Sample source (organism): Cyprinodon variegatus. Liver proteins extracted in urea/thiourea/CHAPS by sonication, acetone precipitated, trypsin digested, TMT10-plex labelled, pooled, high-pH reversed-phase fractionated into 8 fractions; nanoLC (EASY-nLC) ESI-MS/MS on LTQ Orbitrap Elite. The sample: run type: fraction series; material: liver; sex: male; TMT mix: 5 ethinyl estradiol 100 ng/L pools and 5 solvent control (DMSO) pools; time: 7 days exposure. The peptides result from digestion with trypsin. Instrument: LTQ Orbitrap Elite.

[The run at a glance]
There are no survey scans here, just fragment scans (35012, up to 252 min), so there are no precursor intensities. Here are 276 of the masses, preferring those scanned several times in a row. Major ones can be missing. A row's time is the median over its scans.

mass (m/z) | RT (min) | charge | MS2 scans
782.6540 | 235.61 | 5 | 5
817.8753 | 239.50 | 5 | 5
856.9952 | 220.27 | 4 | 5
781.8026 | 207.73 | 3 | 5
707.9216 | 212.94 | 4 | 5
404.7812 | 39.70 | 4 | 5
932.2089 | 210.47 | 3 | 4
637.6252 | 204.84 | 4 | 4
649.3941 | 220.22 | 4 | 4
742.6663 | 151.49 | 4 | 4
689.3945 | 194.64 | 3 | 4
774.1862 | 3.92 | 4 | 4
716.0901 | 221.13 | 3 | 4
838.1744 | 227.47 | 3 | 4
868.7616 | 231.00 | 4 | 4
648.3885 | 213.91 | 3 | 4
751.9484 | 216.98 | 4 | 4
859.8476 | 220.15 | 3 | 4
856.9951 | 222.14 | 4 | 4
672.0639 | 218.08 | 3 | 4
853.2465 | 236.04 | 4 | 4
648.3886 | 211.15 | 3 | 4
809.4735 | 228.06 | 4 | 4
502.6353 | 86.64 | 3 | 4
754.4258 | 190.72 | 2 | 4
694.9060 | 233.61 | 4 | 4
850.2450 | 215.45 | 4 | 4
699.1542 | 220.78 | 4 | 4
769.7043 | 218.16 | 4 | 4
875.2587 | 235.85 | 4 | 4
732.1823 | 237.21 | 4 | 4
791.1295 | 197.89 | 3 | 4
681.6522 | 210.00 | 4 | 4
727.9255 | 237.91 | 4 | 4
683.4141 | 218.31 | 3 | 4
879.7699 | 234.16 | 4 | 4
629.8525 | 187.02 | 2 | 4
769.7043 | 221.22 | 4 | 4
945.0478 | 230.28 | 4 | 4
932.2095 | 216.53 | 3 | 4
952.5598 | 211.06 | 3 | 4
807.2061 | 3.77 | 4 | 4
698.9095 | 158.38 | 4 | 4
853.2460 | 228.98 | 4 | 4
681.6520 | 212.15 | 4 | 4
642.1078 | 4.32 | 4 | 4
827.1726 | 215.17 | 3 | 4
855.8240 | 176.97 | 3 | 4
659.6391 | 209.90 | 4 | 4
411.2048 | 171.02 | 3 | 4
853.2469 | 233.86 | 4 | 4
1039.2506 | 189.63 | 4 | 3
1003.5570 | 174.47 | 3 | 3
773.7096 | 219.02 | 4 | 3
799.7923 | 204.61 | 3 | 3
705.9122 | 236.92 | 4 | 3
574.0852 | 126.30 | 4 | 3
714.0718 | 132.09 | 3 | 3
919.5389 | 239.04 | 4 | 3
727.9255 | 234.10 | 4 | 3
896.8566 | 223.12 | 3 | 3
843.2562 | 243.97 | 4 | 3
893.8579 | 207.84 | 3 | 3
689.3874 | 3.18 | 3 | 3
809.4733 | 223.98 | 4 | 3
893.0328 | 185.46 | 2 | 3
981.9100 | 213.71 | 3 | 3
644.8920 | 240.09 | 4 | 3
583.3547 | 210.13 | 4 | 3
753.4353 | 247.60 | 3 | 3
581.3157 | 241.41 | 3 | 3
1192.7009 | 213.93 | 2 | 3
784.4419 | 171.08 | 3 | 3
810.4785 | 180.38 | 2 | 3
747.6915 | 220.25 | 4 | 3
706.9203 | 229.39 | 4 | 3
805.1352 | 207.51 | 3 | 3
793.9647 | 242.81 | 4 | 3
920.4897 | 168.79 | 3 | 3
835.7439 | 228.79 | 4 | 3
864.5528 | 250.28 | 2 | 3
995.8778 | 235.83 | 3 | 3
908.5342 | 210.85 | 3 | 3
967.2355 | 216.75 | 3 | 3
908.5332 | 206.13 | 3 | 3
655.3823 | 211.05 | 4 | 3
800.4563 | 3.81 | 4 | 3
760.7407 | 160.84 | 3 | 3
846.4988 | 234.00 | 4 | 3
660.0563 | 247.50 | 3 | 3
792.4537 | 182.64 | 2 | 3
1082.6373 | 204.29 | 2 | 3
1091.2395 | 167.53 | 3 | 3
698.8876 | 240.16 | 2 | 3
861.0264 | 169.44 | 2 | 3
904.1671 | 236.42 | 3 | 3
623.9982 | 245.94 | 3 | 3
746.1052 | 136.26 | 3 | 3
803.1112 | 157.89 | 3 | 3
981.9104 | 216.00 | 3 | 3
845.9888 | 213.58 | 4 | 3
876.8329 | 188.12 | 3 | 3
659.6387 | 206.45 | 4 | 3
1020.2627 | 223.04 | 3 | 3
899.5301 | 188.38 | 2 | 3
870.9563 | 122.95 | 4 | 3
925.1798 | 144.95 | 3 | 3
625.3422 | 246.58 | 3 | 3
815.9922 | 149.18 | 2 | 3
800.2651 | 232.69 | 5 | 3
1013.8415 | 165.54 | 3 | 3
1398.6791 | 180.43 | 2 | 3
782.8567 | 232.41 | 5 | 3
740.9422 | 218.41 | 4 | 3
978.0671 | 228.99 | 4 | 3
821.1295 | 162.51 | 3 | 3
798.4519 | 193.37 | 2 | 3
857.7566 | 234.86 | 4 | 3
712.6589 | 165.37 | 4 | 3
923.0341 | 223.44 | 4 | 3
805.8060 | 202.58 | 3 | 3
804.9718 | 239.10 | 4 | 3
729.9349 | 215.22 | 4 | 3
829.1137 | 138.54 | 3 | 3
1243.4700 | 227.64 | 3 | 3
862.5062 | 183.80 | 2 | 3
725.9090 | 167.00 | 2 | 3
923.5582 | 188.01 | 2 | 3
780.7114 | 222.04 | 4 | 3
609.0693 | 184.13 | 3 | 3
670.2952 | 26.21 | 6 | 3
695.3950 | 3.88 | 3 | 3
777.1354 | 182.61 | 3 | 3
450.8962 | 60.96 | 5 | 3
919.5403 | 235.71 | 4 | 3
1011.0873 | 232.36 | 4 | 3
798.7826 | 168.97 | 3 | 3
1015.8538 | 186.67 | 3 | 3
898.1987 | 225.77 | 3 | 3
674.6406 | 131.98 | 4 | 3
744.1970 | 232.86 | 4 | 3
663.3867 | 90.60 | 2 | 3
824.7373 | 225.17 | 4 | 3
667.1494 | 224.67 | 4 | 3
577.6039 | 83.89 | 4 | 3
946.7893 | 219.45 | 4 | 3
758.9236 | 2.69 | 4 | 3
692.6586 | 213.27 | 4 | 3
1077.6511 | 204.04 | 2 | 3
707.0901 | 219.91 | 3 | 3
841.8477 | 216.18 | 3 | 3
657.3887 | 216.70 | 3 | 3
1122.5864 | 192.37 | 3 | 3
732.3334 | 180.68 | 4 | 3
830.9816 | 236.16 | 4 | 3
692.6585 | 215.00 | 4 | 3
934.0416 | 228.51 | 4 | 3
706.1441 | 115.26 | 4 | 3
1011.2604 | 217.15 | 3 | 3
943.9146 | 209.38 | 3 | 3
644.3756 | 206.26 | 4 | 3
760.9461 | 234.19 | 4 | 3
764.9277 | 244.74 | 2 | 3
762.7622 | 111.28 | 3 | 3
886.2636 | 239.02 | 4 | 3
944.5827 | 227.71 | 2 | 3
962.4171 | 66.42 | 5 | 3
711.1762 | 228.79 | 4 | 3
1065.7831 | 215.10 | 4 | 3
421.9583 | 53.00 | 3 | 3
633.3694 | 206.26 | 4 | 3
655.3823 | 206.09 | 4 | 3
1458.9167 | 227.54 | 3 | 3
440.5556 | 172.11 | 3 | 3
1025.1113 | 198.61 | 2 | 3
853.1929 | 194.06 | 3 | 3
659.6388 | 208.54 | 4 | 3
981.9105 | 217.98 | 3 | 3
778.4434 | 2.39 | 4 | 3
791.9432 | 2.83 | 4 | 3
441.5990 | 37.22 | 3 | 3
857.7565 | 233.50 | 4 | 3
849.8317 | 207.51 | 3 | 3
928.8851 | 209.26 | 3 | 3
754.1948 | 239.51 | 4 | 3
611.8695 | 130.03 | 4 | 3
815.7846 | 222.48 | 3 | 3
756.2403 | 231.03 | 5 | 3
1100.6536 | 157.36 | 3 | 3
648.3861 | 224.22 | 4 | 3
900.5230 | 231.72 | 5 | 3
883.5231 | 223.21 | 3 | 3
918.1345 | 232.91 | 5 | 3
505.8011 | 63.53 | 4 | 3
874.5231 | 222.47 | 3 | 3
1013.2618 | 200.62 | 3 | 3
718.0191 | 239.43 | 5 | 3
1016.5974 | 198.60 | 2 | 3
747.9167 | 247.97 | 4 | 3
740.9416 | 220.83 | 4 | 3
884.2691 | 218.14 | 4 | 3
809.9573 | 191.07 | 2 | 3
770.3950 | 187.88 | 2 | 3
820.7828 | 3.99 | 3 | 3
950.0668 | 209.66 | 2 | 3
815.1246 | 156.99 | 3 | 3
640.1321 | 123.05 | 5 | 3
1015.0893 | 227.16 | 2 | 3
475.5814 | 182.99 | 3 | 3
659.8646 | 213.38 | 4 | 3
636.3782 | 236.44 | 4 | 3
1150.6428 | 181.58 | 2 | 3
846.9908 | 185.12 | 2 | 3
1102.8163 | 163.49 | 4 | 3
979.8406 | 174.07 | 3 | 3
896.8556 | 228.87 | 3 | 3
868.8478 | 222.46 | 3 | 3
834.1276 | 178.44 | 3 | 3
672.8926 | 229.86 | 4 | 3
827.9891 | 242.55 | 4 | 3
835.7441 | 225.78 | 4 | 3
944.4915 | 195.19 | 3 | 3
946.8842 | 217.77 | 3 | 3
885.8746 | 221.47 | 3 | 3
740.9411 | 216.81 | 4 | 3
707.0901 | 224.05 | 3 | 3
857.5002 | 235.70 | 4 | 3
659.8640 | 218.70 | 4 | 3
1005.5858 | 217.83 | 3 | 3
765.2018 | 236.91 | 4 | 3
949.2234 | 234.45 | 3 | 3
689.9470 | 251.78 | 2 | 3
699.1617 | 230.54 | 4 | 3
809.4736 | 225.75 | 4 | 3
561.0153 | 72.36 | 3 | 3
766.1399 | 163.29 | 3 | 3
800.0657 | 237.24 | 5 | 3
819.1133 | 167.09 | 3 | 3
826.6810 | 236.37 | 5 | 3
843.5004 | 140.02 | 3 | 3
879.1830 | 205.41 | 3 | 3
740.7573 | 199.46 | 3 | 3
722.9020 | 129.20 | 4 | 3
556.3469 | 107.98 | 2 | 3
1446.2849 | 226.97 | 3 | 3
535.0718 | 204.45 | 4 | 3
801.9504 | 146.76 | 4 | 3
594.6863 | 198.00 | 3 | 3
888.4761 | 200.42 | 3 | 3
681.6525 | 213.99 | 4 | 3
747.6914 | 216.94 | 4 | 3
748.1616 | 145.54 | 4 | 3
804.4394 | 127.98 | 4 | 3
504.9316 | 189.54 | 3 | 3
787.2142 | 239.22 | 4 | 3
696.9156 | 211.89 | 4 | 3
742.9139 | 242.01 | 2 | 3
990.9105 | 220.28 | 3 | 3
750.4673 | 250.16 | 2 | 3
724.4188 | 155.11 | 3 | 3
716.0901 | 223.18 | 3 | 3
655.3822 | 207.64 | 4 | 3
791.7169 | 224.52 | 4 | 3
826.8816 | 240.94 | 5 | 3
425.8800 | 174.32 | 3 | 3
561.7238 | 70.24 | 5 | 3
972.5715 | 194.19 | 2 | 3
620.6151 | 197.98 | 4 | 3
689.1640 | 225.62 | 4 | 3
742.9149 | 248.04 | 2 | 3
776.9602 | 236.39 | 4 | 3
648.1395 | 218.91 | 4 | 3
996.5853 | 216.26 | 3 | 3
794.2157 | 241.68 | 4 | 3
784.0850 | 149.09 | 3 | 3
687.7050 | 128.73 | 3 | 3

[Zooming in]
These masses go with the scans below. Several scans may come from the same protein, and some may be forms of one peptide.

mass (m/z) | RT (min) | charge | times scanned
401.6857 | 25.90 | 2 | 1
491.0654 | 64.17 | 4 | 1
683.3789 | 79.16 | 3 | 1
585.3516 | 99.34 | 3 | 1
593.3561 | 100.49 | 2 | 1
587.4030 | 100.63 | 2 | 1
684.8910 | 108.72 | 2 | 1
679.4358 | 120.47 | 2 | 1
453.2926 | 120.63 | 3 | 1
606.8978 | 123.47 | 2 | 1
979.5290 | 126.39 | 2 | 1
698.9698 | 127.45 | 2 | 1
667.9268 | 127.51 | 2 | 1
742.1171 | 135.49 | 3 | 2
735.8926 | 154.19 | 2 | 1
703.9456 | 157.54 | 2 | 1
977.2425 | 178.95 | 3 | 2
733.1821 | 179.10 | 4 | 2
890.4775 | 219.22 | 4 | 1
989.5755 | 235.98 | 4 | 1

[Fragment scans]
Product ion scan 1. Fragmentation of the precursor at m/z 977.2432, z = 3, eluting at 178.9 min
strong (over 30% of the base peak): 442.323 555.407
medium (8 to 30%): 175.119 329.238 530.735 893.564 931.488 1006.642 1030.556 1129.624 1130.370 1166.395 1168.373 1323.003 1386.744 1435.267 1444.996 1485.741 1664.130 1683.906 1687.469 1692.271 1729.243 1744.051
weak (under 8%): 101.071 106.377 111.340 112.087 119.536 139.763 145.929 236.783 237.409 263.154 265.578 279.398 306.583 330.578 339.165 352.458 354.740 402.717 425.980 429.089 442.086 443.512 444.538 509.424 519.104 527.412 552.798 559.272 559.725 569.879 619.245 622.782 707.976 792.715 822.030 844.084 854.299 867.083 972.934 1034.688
Top candidate: (+229.16)-VIIPPGSILQPSLNAAVVGGNVLTSQR
How sure: strong, 90%
Source protein: 5-oxoprolinase, ATP-hydrolysing (A0A3Q2DXQ3)
Annotated peaks: Q immonium = 101.071 | R-NH3 immonium = 112.087 | y1+ = 175.119 | b1+ = 329.238 | PPGS internal = 339.165 | b2+ = 442.323 | a3+ = 527.412 | b3+ = 555.407 | b7+ = 893.564 | y9+ = 931.488 | b8+ = 1006.642 | y10+ = 1030.556 | y11+ = 1129.624

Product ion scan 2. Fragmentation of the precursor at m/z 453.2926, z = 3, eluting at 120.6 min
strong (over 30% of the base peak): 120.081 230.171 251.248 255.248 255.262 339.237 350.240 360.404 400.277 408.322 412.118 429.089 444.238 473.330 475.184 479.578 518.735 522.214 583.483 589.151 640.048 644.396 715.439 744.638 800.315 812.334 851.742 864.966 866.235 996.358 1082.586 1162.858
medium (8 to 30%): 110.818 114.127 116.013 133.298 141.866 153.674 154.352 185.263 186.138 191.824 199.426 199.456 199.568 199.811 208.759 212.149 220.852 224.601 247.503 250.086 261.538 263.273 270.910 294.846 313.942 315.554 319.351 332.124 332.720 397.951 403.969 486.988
Top candidate: (+229.16)-GIPFAAVPK(+229.16)
How sure: strong, 90%
Source protein: Carboxylic ester hydrolase (A0A3Q2D7P8)
Annotated peaks: F immonium = 120.081 | whole tag = 230.171 | b2+ = 400.277 | y2+ = 473.330 | b4+ = 644.396 | b5+ = 715.439

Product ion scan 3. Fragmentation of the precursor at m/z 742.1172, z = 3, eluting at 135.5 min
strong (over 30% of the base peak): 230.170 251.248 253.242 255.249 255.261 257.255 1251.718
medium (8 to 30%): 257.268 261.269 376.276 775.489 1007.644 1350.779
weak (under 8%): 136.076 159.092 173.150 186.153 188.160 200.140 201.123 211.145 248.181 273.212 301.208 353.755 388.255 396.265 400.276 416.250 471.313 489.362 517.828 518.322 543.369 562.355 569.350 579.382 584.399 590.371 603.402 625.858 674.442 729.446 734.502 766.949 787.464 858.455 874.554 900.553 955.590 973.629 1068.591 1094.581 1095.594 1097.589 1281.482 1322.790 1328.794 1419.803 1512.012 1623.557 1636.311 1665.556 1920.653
Top candidate: (+229.16)-FK(+229.16)GPFTDVVTANLK(+229.16)
How sure: very strong, 99%
Source protein: Vesicle-associated membrane protein-associated protein A (A0A3Q2FG38)
Annotated peaks: whole tag = 230.170 | y1+ = 376.276 | y5++ = 388.255 | b3++ = 396.265 | y2+ = 489.362 | b5++ = 518.322 | y3+ = 603.402 | y4+ = 674.442 | b2+ = 734.502 | b10-H2O++ = 766.949 | y5+ = 775.489 | y6+ = 874.554 | y7+ = 973.629 | b7+ = 1251.718 | a8+ = 1322.790 | b8+ = 1350.779

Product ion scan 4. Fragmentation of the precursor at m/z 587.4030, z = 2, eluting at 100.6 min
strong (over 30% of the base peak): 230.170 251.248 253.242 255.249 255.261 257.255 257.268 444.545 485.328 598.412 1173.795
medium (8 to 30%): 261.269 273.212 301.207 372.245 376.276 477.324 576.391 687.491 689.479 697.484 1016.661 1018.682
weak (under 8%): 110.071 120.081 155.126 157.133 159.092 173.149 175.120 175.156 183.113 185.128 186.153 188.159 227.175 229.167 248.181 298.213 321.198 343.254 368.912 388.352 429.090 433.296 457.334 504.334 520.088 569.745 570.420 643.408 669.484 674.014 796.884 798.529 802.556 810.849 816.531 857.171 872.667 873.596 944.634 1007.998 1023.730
Top candidate: (+229.16)-AALLVTK(+229.16)
How sure: very strong, 99%
Source protein: 5-oxoprolinase, ATP-hydrolysing (A0A3Q2DXQ3)
Annotated peaks: whole tag = 230.170 | a1+ = 273.212 | ALL internal = 298.213 | b1+ = 301.207 | b2+ = 372.245 | y1+ = 376.276 | a3+ = 457.334 | y2+ = 477.324 | b3+ = 485.328 | a4+ = 570.420 | y3+ = 576.391 | b4+ = 598.412 | a5+ = 669.484 | y4+ = 689.479 | b5+ = 697.484 | b6+ = 798.529 | y5+ = 802.556 | y6+ = 873.596 | prec+ = 1173.795

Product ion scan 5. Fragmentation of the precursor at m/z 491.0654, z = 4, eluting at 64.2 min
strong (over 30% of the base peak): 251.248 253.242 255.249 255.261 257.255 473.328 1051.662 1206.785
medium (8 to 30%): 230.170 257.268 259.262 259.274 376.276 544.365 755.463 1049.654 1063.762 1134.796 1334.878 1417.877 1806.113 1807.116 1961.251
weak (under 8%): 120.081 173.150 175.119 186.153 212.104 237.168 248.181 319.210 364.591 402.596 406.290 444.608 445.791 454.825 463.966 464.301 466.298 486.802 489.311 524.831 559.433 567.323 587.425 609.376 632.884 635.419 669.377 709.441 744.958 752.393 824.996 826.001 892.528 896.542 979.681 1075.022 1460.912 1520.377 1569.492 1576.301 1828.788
Top candidate: (+229.16)-K(+229.16)FK(+229.16)DPNAPK(+229.16)
How sure: very strong, 99%
Source protein: High mobility group protein B1-like (A0A3Q2CZM1)
Annotated peaks: F immonium = 120.081 | whole tag = 230.170 | y2++ = 237.168 | b3+++ = 364.591 | y1+ = 376.276 | y2+ = 473.328 | prec-NH3++++ = 486.802 | y3+ = 544.365 | a1+ = 559.433 | b1+ = 587.425 | b6++ = 709.441 | b7++ = 744.958 | y5+ = 755.463 | a3+ = 1063.762 | b4+ = 1206.785 | b6+ = 1417.877

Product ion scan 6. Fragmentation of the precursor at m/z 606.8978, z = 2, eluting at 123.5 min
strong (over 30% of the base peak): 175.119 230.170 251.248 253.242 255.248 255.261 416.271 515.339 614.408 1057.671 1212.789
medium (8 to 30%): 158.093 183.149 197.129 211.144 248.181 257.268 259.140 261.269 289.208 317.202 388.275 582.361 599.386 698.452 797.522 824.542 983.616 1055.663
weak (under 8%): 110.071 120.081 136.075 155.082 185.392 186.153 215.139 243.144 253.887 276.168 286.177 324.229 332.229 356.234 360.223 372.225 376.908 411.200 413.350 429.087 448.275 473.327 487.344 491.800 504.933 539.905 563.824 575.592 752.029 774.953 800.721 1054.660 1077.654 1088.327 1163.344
Top candidate: (+229.16)-SVVVPLLTR
How sure: very strong, 99%
Source protein: Epidermal growth factor receptor kinase substrate 8-like protein 1 (A0A3Q2DGX3)
Annotated peaks: y1-NH3+ = 158.093 | y1+ = 175.119 | whole tag = 230.170 | y2-NH3+ = 259.140 | y2+ = 276.168 | a1+ = 289.208 | b1+ = 317.202 | PLL internal = 324.229 | y3-NH3+ = 372.225 | a2+ = 388.275 | b2+ = 416.271 | a3+ = 487.344 | b3+ = 515.339 | y5-NH3+ = 582.361 | y5+ = 599.386 | b4+ = 614.408 | y6+ = 698.452 | y7+ = 797.522 | b6+ = 824.542 | prec+ = 1212.789

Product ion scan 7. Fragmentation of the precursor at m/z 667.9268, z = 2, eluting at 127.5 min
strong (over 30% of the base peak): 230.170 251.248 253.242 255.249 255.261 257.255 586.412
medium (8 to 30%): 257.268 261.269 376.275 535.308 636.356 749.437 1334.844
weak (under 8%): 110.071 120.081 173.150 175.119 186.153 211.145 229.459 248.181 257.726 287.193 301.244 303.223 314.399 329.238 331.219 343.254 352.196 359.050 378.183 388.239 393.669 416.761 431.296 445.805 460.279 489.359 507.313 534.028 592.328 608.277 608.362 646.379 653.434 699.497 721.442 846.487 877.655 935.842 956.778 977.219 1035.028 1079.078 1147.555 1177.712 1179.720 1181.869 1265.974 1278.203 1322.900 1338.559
Top candidate: (+229.16)-TGFTLPLK(+229.16)
How sure: very strong, 99%
Source protein: ATPase family AAA domain containing 3A (A0A3Q2EJQ0)
Annotated peaks: F immonium = 120.081 | whole tag = 230.170 | a1+ = 303.223 | b1+ = 331.219 | y1+ = 376.275 | b2+ = 388.239 | y2+ = 489.359 | a3+ = 507.313 | b3+ = 535.308 | y3+ = 586.412 | a4+ = 608.362 | b4+ = 636.356 | y4+ = 699.497 | a5+ = 721.442 | b5+ = 749.437 | b6+ = 846.487 | prec+ = 1334.844

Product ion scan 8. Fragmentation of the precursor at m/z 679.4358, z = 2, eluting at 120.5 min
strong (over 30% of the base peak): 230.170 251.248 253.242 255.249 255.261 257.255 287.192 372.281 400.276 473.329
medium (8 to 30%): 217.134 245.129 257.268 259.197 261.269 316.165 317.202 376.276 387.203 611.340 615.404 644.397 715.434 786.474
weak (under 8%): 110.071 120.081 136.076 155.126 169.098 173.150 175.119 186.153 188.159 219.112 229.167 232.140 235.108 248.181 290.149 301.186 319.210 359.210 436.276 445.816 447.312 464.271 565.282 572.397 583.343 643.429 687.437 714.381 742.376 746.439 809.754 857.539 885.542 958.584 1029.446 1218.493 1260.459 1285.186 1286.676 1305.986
Same neutral mass as scan 2, at another charge and at about the same time. The peaks in common include that scan's b2+, b4+, b5+ and y2+.
Top candidate: (+229.16)-GIPFAAVPK(+229.16)
How sure: very strong, 99%
Source protein: Carboxylic ester hydrolase (A0A3Q2D7P8)
Annotated peaks: F immonium = 120.081 | whole tag = 230.170 | a1+ = 259.197 | b1+ = 287.192 | FAA internal = 290.149 | PFA internal = 316.165 | a2+ = 372.281 | y1+ = 376.276 | PFAA internal = 387.203 | b2+ = 400.276 | y2+ = 473.329 | y3+ = 572.397 | y4+ = 643.429 | b4+ = 644.397 | a5+ = 687.437 | b5+ = 715.434 | b6+ = 786.474 | b7+ = 885.542 | y7+ = 958.584

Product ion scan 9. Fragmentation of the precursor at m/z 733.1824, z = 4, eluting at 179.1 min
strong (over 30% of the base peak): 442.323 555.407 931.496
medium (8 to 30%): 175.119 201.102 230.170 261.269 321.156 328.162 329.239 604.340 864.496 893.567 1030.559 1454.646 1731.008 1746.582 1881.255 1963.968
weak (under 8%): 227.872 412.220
The same neutral mass as scan 1, at another charge and at about the same time. Shared peaks include scan 1's b1+, b2+, b3+, b7+, y1+, y9+ and y10+.
Top candidate: (+229.16)-VIIPPGSILQPSLNAAVVGGNVLTSQR
How sure: strong, 90%
Source protein: 5-oxoprolinase, ATP-hydrolysing (A0A3Q2DXQ3)
Annotated peaks: y1+ = 175.119 | whole tag = 230.170 | VGGN internal = 328.162 | b1+ = 329.239 | PSLN internal = 412.220 | b2+ = 442.323 | b3+ = 555.407 | y5+ = 604.340 | b7+ = 893.567 | y9+ = 931.496 | y10+ = 1030.559

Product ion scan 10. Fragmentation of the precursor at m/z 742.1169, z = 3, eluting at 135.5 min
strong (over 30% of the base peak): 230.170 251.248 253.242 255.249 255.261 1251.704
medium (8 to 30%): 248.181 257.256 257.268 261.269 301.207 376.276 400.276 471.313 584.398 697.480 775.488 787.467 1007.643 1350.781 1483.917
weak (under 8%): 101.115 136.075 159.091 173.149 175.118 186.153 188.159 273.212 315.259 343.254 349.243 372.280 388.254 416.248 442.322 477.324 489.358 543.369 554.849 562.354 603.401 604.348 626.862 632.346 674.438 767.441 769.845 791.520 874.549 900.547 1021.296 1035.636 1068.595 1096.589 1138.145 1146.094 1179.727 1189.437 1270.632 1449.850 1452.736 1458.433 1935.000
Same precursor as scan 3 and at about the same time. Recurring here: scan 3's b7+, b8+, y1+, y2+, y3+, y4+, y5+ and y6+.
Top candidate: (+229.16)-FK(+229.16)GPFTDVVTANLK(+229.16)
How sure: very strong, 99%
Source protein: Vesicle-associated membrane protein-associated protein A (A0A3Q2FG38)
Annotated peaks: whole tag = 230.170 | a1+ = 349.243 | y1+ = 376.276 | y2+ = 489.358 | y3+ = 603.401 | y4+ = 674.438 | b10-NH3++ = 767.441 | y5+ = 775.488 | b3+ = 791.520 | y6+ = 874.549 | a5+ = 1007.643 | b5+ = 1035.636 | b7+ = 1251.704 | b8+ = 1350.781 | b9+ = 1449.850

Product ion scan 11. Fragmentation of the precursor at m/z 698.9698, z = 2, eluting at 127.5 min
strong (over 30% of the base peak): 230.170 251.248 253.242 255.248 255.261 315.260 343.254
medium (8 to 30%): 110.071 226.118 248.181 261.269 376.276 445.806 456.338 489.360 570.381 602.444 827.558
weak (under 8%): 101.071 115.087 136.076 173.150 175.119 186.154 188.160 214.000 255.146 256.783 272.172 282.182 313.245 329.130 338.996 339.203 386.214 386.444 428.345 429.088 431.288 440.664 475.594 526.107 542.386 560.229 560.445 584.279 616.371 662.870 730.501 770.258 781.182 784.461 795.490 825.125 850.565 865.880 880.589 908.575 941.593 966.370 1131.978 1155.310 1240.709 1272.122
Top candidate: (+229.16)-ILNPQILK(+229.16)
How sure: very strong, 99%
Source protein: Neurobeachin (A0A3Q2DBX2)
Annotated peaks: Q immonium = 101.071 | whole tag = 230.170 | a1+ = 315.260 | PQI internal = 339.203 | b1+ = 343.254 | y1+ = 376.276 | a2+ = 428.345 | b2+ = 456.338 | y2+ = 489.360 | a3+ = 542.386 | b3+ = 570.381 | y3+ = 602.444 | y4+ = 730.501 | b5+ = 795.490 | y5+ = 827.558 | b6+ = 908.575 | y6+ = 941.593

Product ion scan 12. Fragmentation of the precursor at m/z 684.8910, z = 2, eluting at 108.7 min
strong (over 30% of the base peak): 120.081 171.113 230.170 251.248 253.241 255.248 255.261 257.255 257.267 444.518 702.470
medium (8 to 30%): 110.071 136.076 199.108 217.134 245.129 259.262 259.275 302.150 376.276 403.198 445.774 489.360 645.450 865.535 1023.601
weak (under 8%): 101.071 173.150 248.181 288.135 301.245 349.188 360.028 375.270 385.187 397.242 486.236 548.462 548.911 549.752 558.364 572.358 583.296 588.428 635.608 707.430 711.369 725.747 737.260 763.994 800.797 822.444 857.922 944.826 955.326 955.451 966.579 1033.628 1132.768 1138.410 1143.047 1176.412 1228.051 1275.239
Top candidate: TPFGTYGGVLK(+229.16)
How sure: very strong, 99%
Source protein: Acetyl-CoA acyltransferase 2 (A0A3Q2ECR0)
Annotated peaks: F immonium = 120.081 | Y immonium = 136.076 | a2+ = 171.113 | b2+ = 199.108 | whole tag = 230.170 | PFG internal = 302.150 | y1+ = 376.276 | b4-H2O+ = 385.187 | b4+ = 403.198 | b5-H2O+ = 486.236 | y2+ = 489.360 | y3+ = 588.428 | y4+ = 645.450 | y5+ = 702.470 | y6+ = 865.535 | y7+ = 966.579 | y8+ = 1023.601

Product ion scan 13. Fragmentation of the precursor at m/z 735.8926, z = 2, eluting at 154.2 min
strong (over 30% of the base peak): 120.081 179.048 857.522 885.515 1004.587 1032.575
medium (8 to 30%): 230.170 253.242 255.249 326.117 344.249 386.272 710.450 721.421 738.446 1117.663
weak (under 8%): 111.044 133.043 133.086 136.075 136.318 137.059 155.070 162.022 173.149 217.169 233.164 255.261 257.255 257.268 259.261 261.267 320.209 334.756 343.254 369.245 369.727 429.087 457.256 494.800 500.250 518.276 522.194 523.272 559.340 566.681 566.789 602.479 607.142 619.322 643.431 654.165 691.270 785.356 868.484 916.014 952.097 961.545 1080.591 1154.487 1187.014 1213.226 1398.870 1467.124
Top candidate: (+229.16)-RPPSAFFIFC(+57.02)
How sure: weak, 50%
Other possibilities: (+229.16)-RPPSAFFLFC(+57.02) - weak, 50%
I/L variants: identical fragment masses.
Source protein: High mobility group protein B1-like (A0A3Q2CZM1)
Annotated peaks (top candidate): F immonium = 120.081 | C(cam) immonium = 133.043 | y1+ = 179.048 | whole tag = 230.170 | y2+ = 326.117 | b5++ = 369.727 | b1+ = 386.272 | PPSAF internal = 500.250 | a5+ = 710.450 | b5-NH3+ = 721.421 | b5+ = 738.446 | a6+ = 857.522 | b6-NH3+ = 868.484 | b6+ = 885.515 | a7+ = 1004.587 | b7+ = 1032.575

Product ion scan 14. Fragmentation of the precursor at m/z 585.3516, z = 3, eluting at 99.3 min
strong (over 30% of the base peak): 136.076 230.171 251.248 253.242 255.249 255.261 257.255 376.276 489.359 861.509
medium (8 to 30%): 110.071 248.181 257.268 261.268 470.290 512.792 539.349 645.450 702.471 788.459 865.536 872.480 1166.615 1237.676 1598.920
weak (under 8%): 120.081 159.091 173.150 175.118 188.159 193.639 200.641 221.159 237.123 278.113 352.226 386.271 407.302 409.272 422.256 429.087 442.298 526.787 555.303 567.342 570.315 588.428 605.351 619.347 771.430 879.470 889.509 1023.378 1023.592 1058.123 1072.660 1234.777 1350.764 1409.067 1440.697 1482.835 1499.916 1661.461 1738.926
Compared with scan 12, this peptide measures about 385.27 Da heavier. Recurring here: that scan's y1+, y2+, y3+, y4+, y5+ and y6+. Moved by the same mass: scan 12's b4+ to 788.459 (b5+ here).
Top candidate: (+229.16)-RTPFGTYGGVLK(+229.16)
How sure: very strong, 99%
Source protein: Acetyl-CoA acyltransferase 2 (A0A3Q2ECR0)
Annotated peaks: F immonium = 120.081 | Y immonium = 136.076 | b1++ = 193.639 | whole tag = 230.171 | YGG internal = 278.113 | y1+ = 376.276 | b1+ = 386.271 | b2-NH3+ = 470.290 | y2+ = 489.359 | b7++ = 526.787 | b8++ = 555.303 | b3-NH3+ = 567.342 | y3+ = 588.428 | y4+ = 645.450 | y5+ = 702.471 | b5-NH3+ = 771.430 | b5+ = 788.459 | a6+ = 861.509 | y6+ = 865.536 | b6-NH3+ = 872.480 | b6+ = 889.509 | b9+ = 1166.615 | y11-H2O+ = 1350.764

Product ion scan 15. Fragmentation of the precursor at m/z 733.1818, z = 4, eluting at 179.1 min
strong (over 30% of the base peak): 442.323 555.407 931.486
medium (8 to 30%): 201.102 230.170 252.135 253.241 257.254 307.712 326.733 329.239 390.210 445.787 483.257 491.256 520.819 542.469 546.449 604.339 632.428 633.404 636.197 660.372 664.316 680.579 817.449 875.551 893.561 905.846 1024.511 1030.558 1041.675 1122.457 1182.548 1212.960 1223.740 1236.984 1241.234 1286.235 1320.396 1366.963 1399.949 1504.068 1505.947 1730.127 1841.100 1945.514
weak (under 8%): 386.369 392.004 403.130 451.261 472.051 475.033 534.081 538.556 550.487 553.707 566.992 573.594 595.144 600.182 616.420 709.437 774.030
The same precursor as scan 9 and at about the same time. The peaks in common include scan 9's b1+, b2+, b3+, b7+, y5+, y9+ and y10+.
Top candidate: (+229.16)-VIIPPGSILQPSLNAAVVGGNVLTSQR
How sure: strong, 90%
Source protein: 5-oxoprolinase, ATP-hydrolysing (A0A3Q2DXQ3)
Annotated peaks: whole tag = 230.170 | PPG internal = 252.135 | b1+ = 329.239 | y3+ = 390.210 | b2+ = 442.323 | PSLNA internal = 483.257 | y4+ = 491.256 | b3+ = 555.407 | y5+ = 604.339 | y7+ = 817.449 | b7-H2O+ = 875.551 | b7+ = 893.561 | y9+ = 931.486 | y10+ = 1030.558

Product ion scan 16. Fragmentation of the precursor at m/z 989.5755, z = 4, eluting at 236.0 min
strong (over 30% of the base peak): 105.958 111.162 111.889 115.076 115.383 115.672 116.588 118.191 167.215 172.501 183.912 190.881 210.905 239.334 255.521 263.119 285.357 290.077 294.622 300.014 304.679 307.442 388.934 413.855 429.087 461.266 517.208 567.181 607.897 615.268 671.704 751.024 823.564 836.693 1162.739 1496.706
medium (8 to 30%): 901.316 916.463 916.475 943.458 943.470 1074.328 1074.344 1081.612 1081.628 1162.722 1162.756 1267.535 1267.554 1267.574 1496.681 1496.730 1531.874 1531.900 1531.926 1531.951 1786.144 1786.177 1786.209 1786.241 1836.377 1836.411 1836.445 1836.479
Top candidate: unassigned

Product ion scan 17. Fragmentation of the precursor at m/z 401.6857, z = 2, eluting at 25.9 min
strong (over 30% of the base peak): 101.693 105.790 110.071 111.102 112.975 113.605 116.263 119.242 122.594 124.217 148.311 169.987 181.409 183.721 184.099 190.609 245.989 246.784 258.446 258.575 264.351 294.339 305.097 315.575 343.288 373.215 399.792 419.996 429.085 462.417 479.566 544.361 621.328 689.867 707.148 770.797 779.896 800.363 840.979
Top candidate: not identified

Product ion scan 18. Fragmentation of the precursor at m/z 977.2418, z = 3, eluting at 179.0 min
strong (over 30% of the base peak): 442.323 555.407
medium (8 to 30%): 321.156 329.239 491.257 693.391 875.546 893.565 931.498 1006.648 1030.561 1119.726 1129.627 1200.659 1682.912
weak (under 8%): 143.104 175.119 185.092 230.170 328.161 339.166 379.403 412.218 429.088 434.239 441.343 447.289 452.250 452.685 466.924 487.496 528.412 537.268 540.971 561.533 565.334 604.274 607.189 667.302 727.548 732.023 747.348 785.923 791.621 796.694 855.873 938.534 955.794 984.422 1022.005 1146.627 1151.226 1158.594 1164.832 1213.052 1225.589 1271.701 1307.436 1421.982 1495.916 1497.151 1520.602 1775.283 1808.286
The same neutral mass as scan 9, at another charge and at about the same time. Recurring here: that scan's b1+, b2+, b3+, b7+, y1+, y9+ and y10+.
Top candidate: (+229.16)-VIIPPGSILQPSLNAAVVGGNVLTSQR
How sure: very strong, 99%
Source protein: 5-oxoprolinase, ATP-hydrolysing (A0A3Q2DXQ3)
Annotated peaks: y1+ = 175.119 | PS internal = 185.092 | whole tag = 230.170 | VGGN internal = 328.161 | b1+ = 329.239 | PPGS internal = 339.166 | PSLN internal = 412.218 | b2+ = 442.323 | PPGSI internal = 452.250 | y4+ = 491.257 | b3+ = 555.407 | PPGSIL internal = 565.334 | b7-H2O+ = 875.546 | b7+ = 893.565 | y9+ = 931.498 | b8+ = 1006.648 | y10+ = 1030.561 | b9+ = 1119.726 | y11+ = 1129.627 | y12+ = 1200.659 | y13+ = 1271.701 | y17+ = 1682.912

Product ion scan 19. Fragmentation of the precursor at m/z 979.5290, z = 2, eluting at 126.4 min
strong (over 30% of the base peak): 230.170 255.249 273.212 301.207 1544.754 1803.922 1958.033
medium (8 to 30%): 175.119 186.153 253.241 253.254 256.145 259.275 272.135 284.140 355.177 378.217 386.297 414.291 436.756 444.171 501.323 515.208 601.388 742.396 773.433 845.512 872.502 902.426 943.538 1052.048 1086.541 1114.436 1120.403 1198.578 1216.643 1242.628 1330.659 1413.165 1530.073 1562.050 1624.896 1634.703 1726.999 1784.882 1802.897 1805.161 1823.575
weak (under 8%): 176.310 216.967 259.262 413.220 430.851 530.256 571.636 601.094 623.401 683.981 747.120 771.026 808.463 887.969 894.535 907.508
Top candidate: (+229.16)-AISQSGVALC(+57.02)PWAVNR
How sure: very strong, 99%
Source protein: Carboxylic ester hydrolase (A0A3Q2D7P8)
Annotated peaks: y1+ = 175.119 | whole tag = 230.170 | y2-NH3+ = 272.135 | a1+ = 273.212 | b1+ = 301.207 | PWA internal = 355.177 | a2+ = 386.297 | b2+ = 414.291 | C(+57.02)PW internal = 444.171 | b3+ = 501.323 | C(+57.02)PWA internal = 515.208 | y6+ = 742.396 | b6+ = 773.433 | b7+ = 872.502 | y7+ = 902.426 | b8+ = 943.538 | y9+ = 1086.541 | b10+ = 1216.643 | y11+ = 1242.628 | y14+ = 1544.754 | prec+ = 1958.033

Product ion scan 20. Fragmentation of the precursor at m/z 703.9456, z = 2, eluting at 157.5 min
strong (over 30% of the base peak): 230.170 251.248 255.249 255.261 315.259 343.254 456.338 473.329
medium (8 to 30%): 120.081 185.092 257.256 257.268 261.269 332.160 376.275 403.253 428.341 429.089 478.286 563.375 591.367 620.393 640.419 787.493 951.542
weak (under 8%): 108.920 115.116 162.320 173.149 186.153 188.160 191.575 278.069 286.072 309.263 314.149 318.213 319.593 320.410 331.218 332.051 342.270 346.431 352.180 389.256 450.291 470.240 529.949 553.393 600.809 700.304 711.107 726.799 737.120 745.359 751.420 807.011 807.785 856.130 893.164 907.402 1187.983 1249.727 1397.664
Top candidate: (+229.16)-LLPSFFPK(+229.16)
How sure: very strong, 99%
Source protein: 5-oxoprolinase, ATP-hydrolysing (A0A3Q2DXQ3)
Annotated peaks: F immonium = 120.081 | whole tag = 230.170 | PSF-H2O internal = 314.149 | a1+ = 315.259 | PSF internal = 332.160 | b1+ = 343.254 | y1+ = 376.275 | a2+ = 428.341 | b2+ = 456.338 | y2+ = 473.329 | b3+ = 553.393 | y3+ = 620.393 | b4+ = 640.419 | b5+ = 787.493 | y6+ = 951.542

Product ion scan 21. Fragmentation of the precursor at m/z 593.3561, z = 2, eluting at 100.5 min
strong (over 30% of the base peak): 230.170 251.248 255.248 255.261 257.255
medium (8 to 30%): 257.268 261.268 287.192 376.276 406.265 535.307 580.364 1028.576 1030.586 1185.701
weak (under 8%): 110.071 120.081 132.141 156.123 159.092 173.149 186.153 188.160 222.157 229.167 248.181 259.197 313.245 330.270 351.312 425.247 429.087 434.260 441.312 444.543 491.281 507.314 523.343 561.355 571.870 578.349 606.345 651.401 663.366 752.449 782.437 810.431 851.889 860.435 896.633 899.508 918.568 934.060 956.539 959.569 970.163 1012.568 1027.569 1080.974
Top candidate: (+229.16)-GFTAGFK(+229.16)
How sure: very strong, 99%
Source protein: 5-oxoprolinase, ATP-hydrolysing (A0A3Q2DXQ3)
Annotated peaks: F immonium = 120.081 | whole tag = 230.170 | a1+ = 259.197 | b1+ = 287.192 | y1+ = 376.276 | a2+ = 406.265 | b2+ = 434.260 | a3+ = 507.314 | y2+ = 523.343 | b3+ = 535.307 | a4+ = 578.349 | y3+ = 580.364 | b4+ = 606.345 | y4+ = 651.401 | b5+ = 663.366 | y5+ = 752.449 | a6+ = 782.437 | b6+ = 810.431 | y6+ = 899.508 | prec+ = 1185.701

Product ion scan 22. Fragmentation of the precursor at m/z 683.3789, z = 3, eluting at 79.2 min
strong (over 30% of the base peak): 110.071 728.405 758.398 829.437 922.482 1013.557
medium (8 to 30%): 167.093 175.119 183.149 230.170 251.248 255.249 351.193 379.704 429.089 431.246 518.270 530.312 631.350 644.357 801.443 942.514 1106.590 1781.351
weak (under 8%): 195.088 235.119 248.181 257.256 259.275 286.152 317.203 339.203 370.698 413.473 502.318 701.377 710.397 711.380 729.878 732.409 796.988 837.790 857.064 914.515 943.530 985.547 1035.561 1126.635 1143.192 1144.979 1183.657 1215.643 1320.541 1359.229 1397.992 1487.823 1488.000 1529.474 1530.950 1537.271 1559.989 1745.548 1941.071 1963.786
Top candidate: (+229.16)-SNVNGGAIAIGHPLGASGAR
How sure: very strong, 99%
Source protein: Acetyl-CoA acyltransferase 2 (A0A3Q2ECR0)
Annotated peaks: H immonium = 110.071 | GH-CO internal = 167.093 | y1+ = 175.119 | GH internal = 195.088 | whole tag = 230.170 | HP internal = 235.119 | y3-NH3+ = 286.152 | b1+ = 317.203 | PLGA internal = 339.203 | b2+ = 431.246 | a3+ = 502.318 | y6+ = 518.270 | b3+ = 530.312 | y7+ = 631.350 | b4+ = 644.357 | b5+ = 701.377 | y8-H2O+ = 710.397 | y8-NH3+ = 711.380 | y8+ = 728.405 | b6+ = 758.398 | a7+ = 801.443 | b7+ = 829.437 | y10+ = 922.482 | b8+ = 942.514 | b9+ = 1013.557 | y11+ = 1035.561 | y12+ = 1106.590 | b10+ = 1126.635 | b11+ = 1183.657

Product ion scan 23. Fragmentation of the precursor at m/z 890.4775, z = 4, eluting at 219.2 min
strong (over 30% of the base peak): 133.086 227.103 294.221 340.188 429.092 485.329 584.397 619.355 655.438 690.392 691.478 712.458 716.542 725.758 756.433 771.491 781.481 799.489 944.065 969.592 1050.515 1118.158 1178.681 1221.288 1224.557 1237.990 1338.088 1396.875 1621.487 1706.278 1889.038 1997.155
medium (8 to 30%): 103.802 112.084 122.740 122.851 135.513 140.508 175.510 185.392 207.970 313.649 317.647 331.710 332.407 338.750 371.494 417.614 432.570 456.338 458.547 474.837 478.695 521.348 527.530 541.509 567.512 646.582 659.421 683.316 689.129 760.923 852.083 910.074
Top candidate: (+229.16)-AALVAGSVAPELINSIIMGNVMQSSADAPYIAR
How sure: strong, 90%
Source protein: Acetyl-CoA acyltransferase 2 (A0A3Q2ECR0)
Annotated peaks: PEL internal = 340.188 | b3+ = 485.329 | b4+ = 584.397 | y5+ = 619.355 | b5+ = 655.438 | y6+ = 690.392 | b6+ = 712.458 | a7+ = 771.491 | b7-H2O+ = 781.481 | b7+ = 799.489 | b9+ = 969.592 | y10+ = 1050.515

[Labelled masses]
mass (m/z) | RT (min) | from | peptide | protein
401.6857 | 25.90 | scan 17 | unknown | -
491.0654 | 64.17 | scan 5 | (+229.16)-K(+229.16)FK(+229.16)DPNAPK(+229.16) | High mobility group protein B1-like (A0A3Q2CZM1)
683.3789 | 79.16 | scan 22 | (+229.16)-SNVNGGAIAIGHPLGASGAR | Acetyl-CoA acyltransferase 2 (A0A3Q2ECR0)
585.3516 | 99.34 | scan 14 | (+229.16)-RTPFGTYGGVLK(+229.16) | Acetyl-CoA acyltransferase 2 (A0A3Q2ECR0)
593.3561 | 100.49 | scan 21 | (+229.16)-GFTAGFK(+229.16) | 5-oxoprolinase, ATP-hydrolysing (A0A3Q2DXQ3)
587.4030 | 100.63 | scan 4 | (+229.16)-AALLVTK(+229.16) | 5-oxoprolinase, ATP-hydrolysing (A0A3Q2DXQ3)
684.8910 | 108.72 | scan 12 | TPFGTYGGVLK(+229.16) | Acetyl-CoA acyltransferase 2 (A0A3Q2ECR0)
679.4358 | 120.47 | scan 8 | (+229.16)-GIPFAAVPK(+229.16) | Carboxylic ester hydrolase (A0A3Q2D7P8)
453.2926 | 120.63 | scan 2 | (+229.16)-GIPFAAVPK(+229.16) | Carboxylic ester hydrolase (A0A3Q2D7P8)
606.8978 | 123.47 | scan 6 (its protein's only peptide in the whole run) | (+229.16)-SVVVPLLTR | Epidermal growth factor receptor kinase substrate 8-like protein 1 (A0A3Q2DGX3) (rests on one peptide)
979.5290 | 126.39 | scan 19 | (+229.16)-AISQSGVALC(+57.02)PWAVNR | Carboxylic ester hydrolase (A0A3Q2D7P8)
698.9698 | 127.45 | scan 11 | (+229.16)-ILNPQILK(+229.16) | Neurobeachin (A0A3Q2DBX2)
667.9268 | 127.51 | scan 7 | (+229.16)-TGFTLPLK(+229.16) | ATPase family AAA domain containing 3A (A0A3Q2EJQ0)
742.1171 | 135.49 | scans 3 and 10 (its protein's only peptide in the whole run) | (+229.16)-FK(+229.16)GPFTDVVTANLK(+229.16) | Vesicle-associated membrane protein-associated protein A (A0A3Q2FG38) (rests on one peptide)
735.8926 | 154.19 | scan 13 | (+229.16)-RPPSAFFIFC(+57.02) (I or L uncertain) | High mobility group protein B1-like (A0A3Q2CZM1)
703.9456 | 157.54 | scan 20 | (+229.16)-LLPSFFPK(+229.16) | 5-oxoprolinase, ATP-hydrolysing (A0A3Q2DXQ3)
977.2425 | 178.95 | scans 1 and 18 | (+229.16)-VIIPPGSILQPSLNAAVVGGNVLTSQR | 5-oxoprolinase, ATP-hydrolysing (A0A3Q2DXQ3)
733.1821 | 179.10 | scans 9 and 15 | (+229.16)-VIIPPGSILQPSLNAAVVGGNVLTSQR | 5-oxoprolinase, ATP-hydrolysing (A0A3Q2DXQ3)
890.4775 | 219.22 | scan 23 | (+229.16)-AALVAGSVAPELINSIIMGNVMQSSADAPYIAR | Acetyl-CoA acyltransferase 2 (A0A3Q2ECR0)
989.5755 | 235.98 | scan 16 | unknown | -

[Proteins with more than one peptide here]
- Scans 1, 4, 9, 15, 18, 20 and 21: 4 peptides of 5-oxoprolinase, ATP-hydrolysing (A0A3Q2DXQ3). These scans cover residues 96-102, 256-262, 406-413 and 1080-1106 of its 1311 residues.
- Scans 2, 8 and 19: 2 peptides of Carboxylic ester hydrolase (A0A3Q2D7P8). These scans cover residues 29-37 and 205-220 of its 482 residues.
- Scans 5 and 13: 2 peptides of High mobility group protein B1-like (A0A3Q2CZM1). These scans cover residues 87-105 of its 201 residues.
- Scans 12, 14, 22 and 23: 4 peptides of Acetyl-CoA acyltransferase 2 (A0A3Q2ECR0). These scans cover residues 14-25, 39-71 and 342-361 of its 397 residues.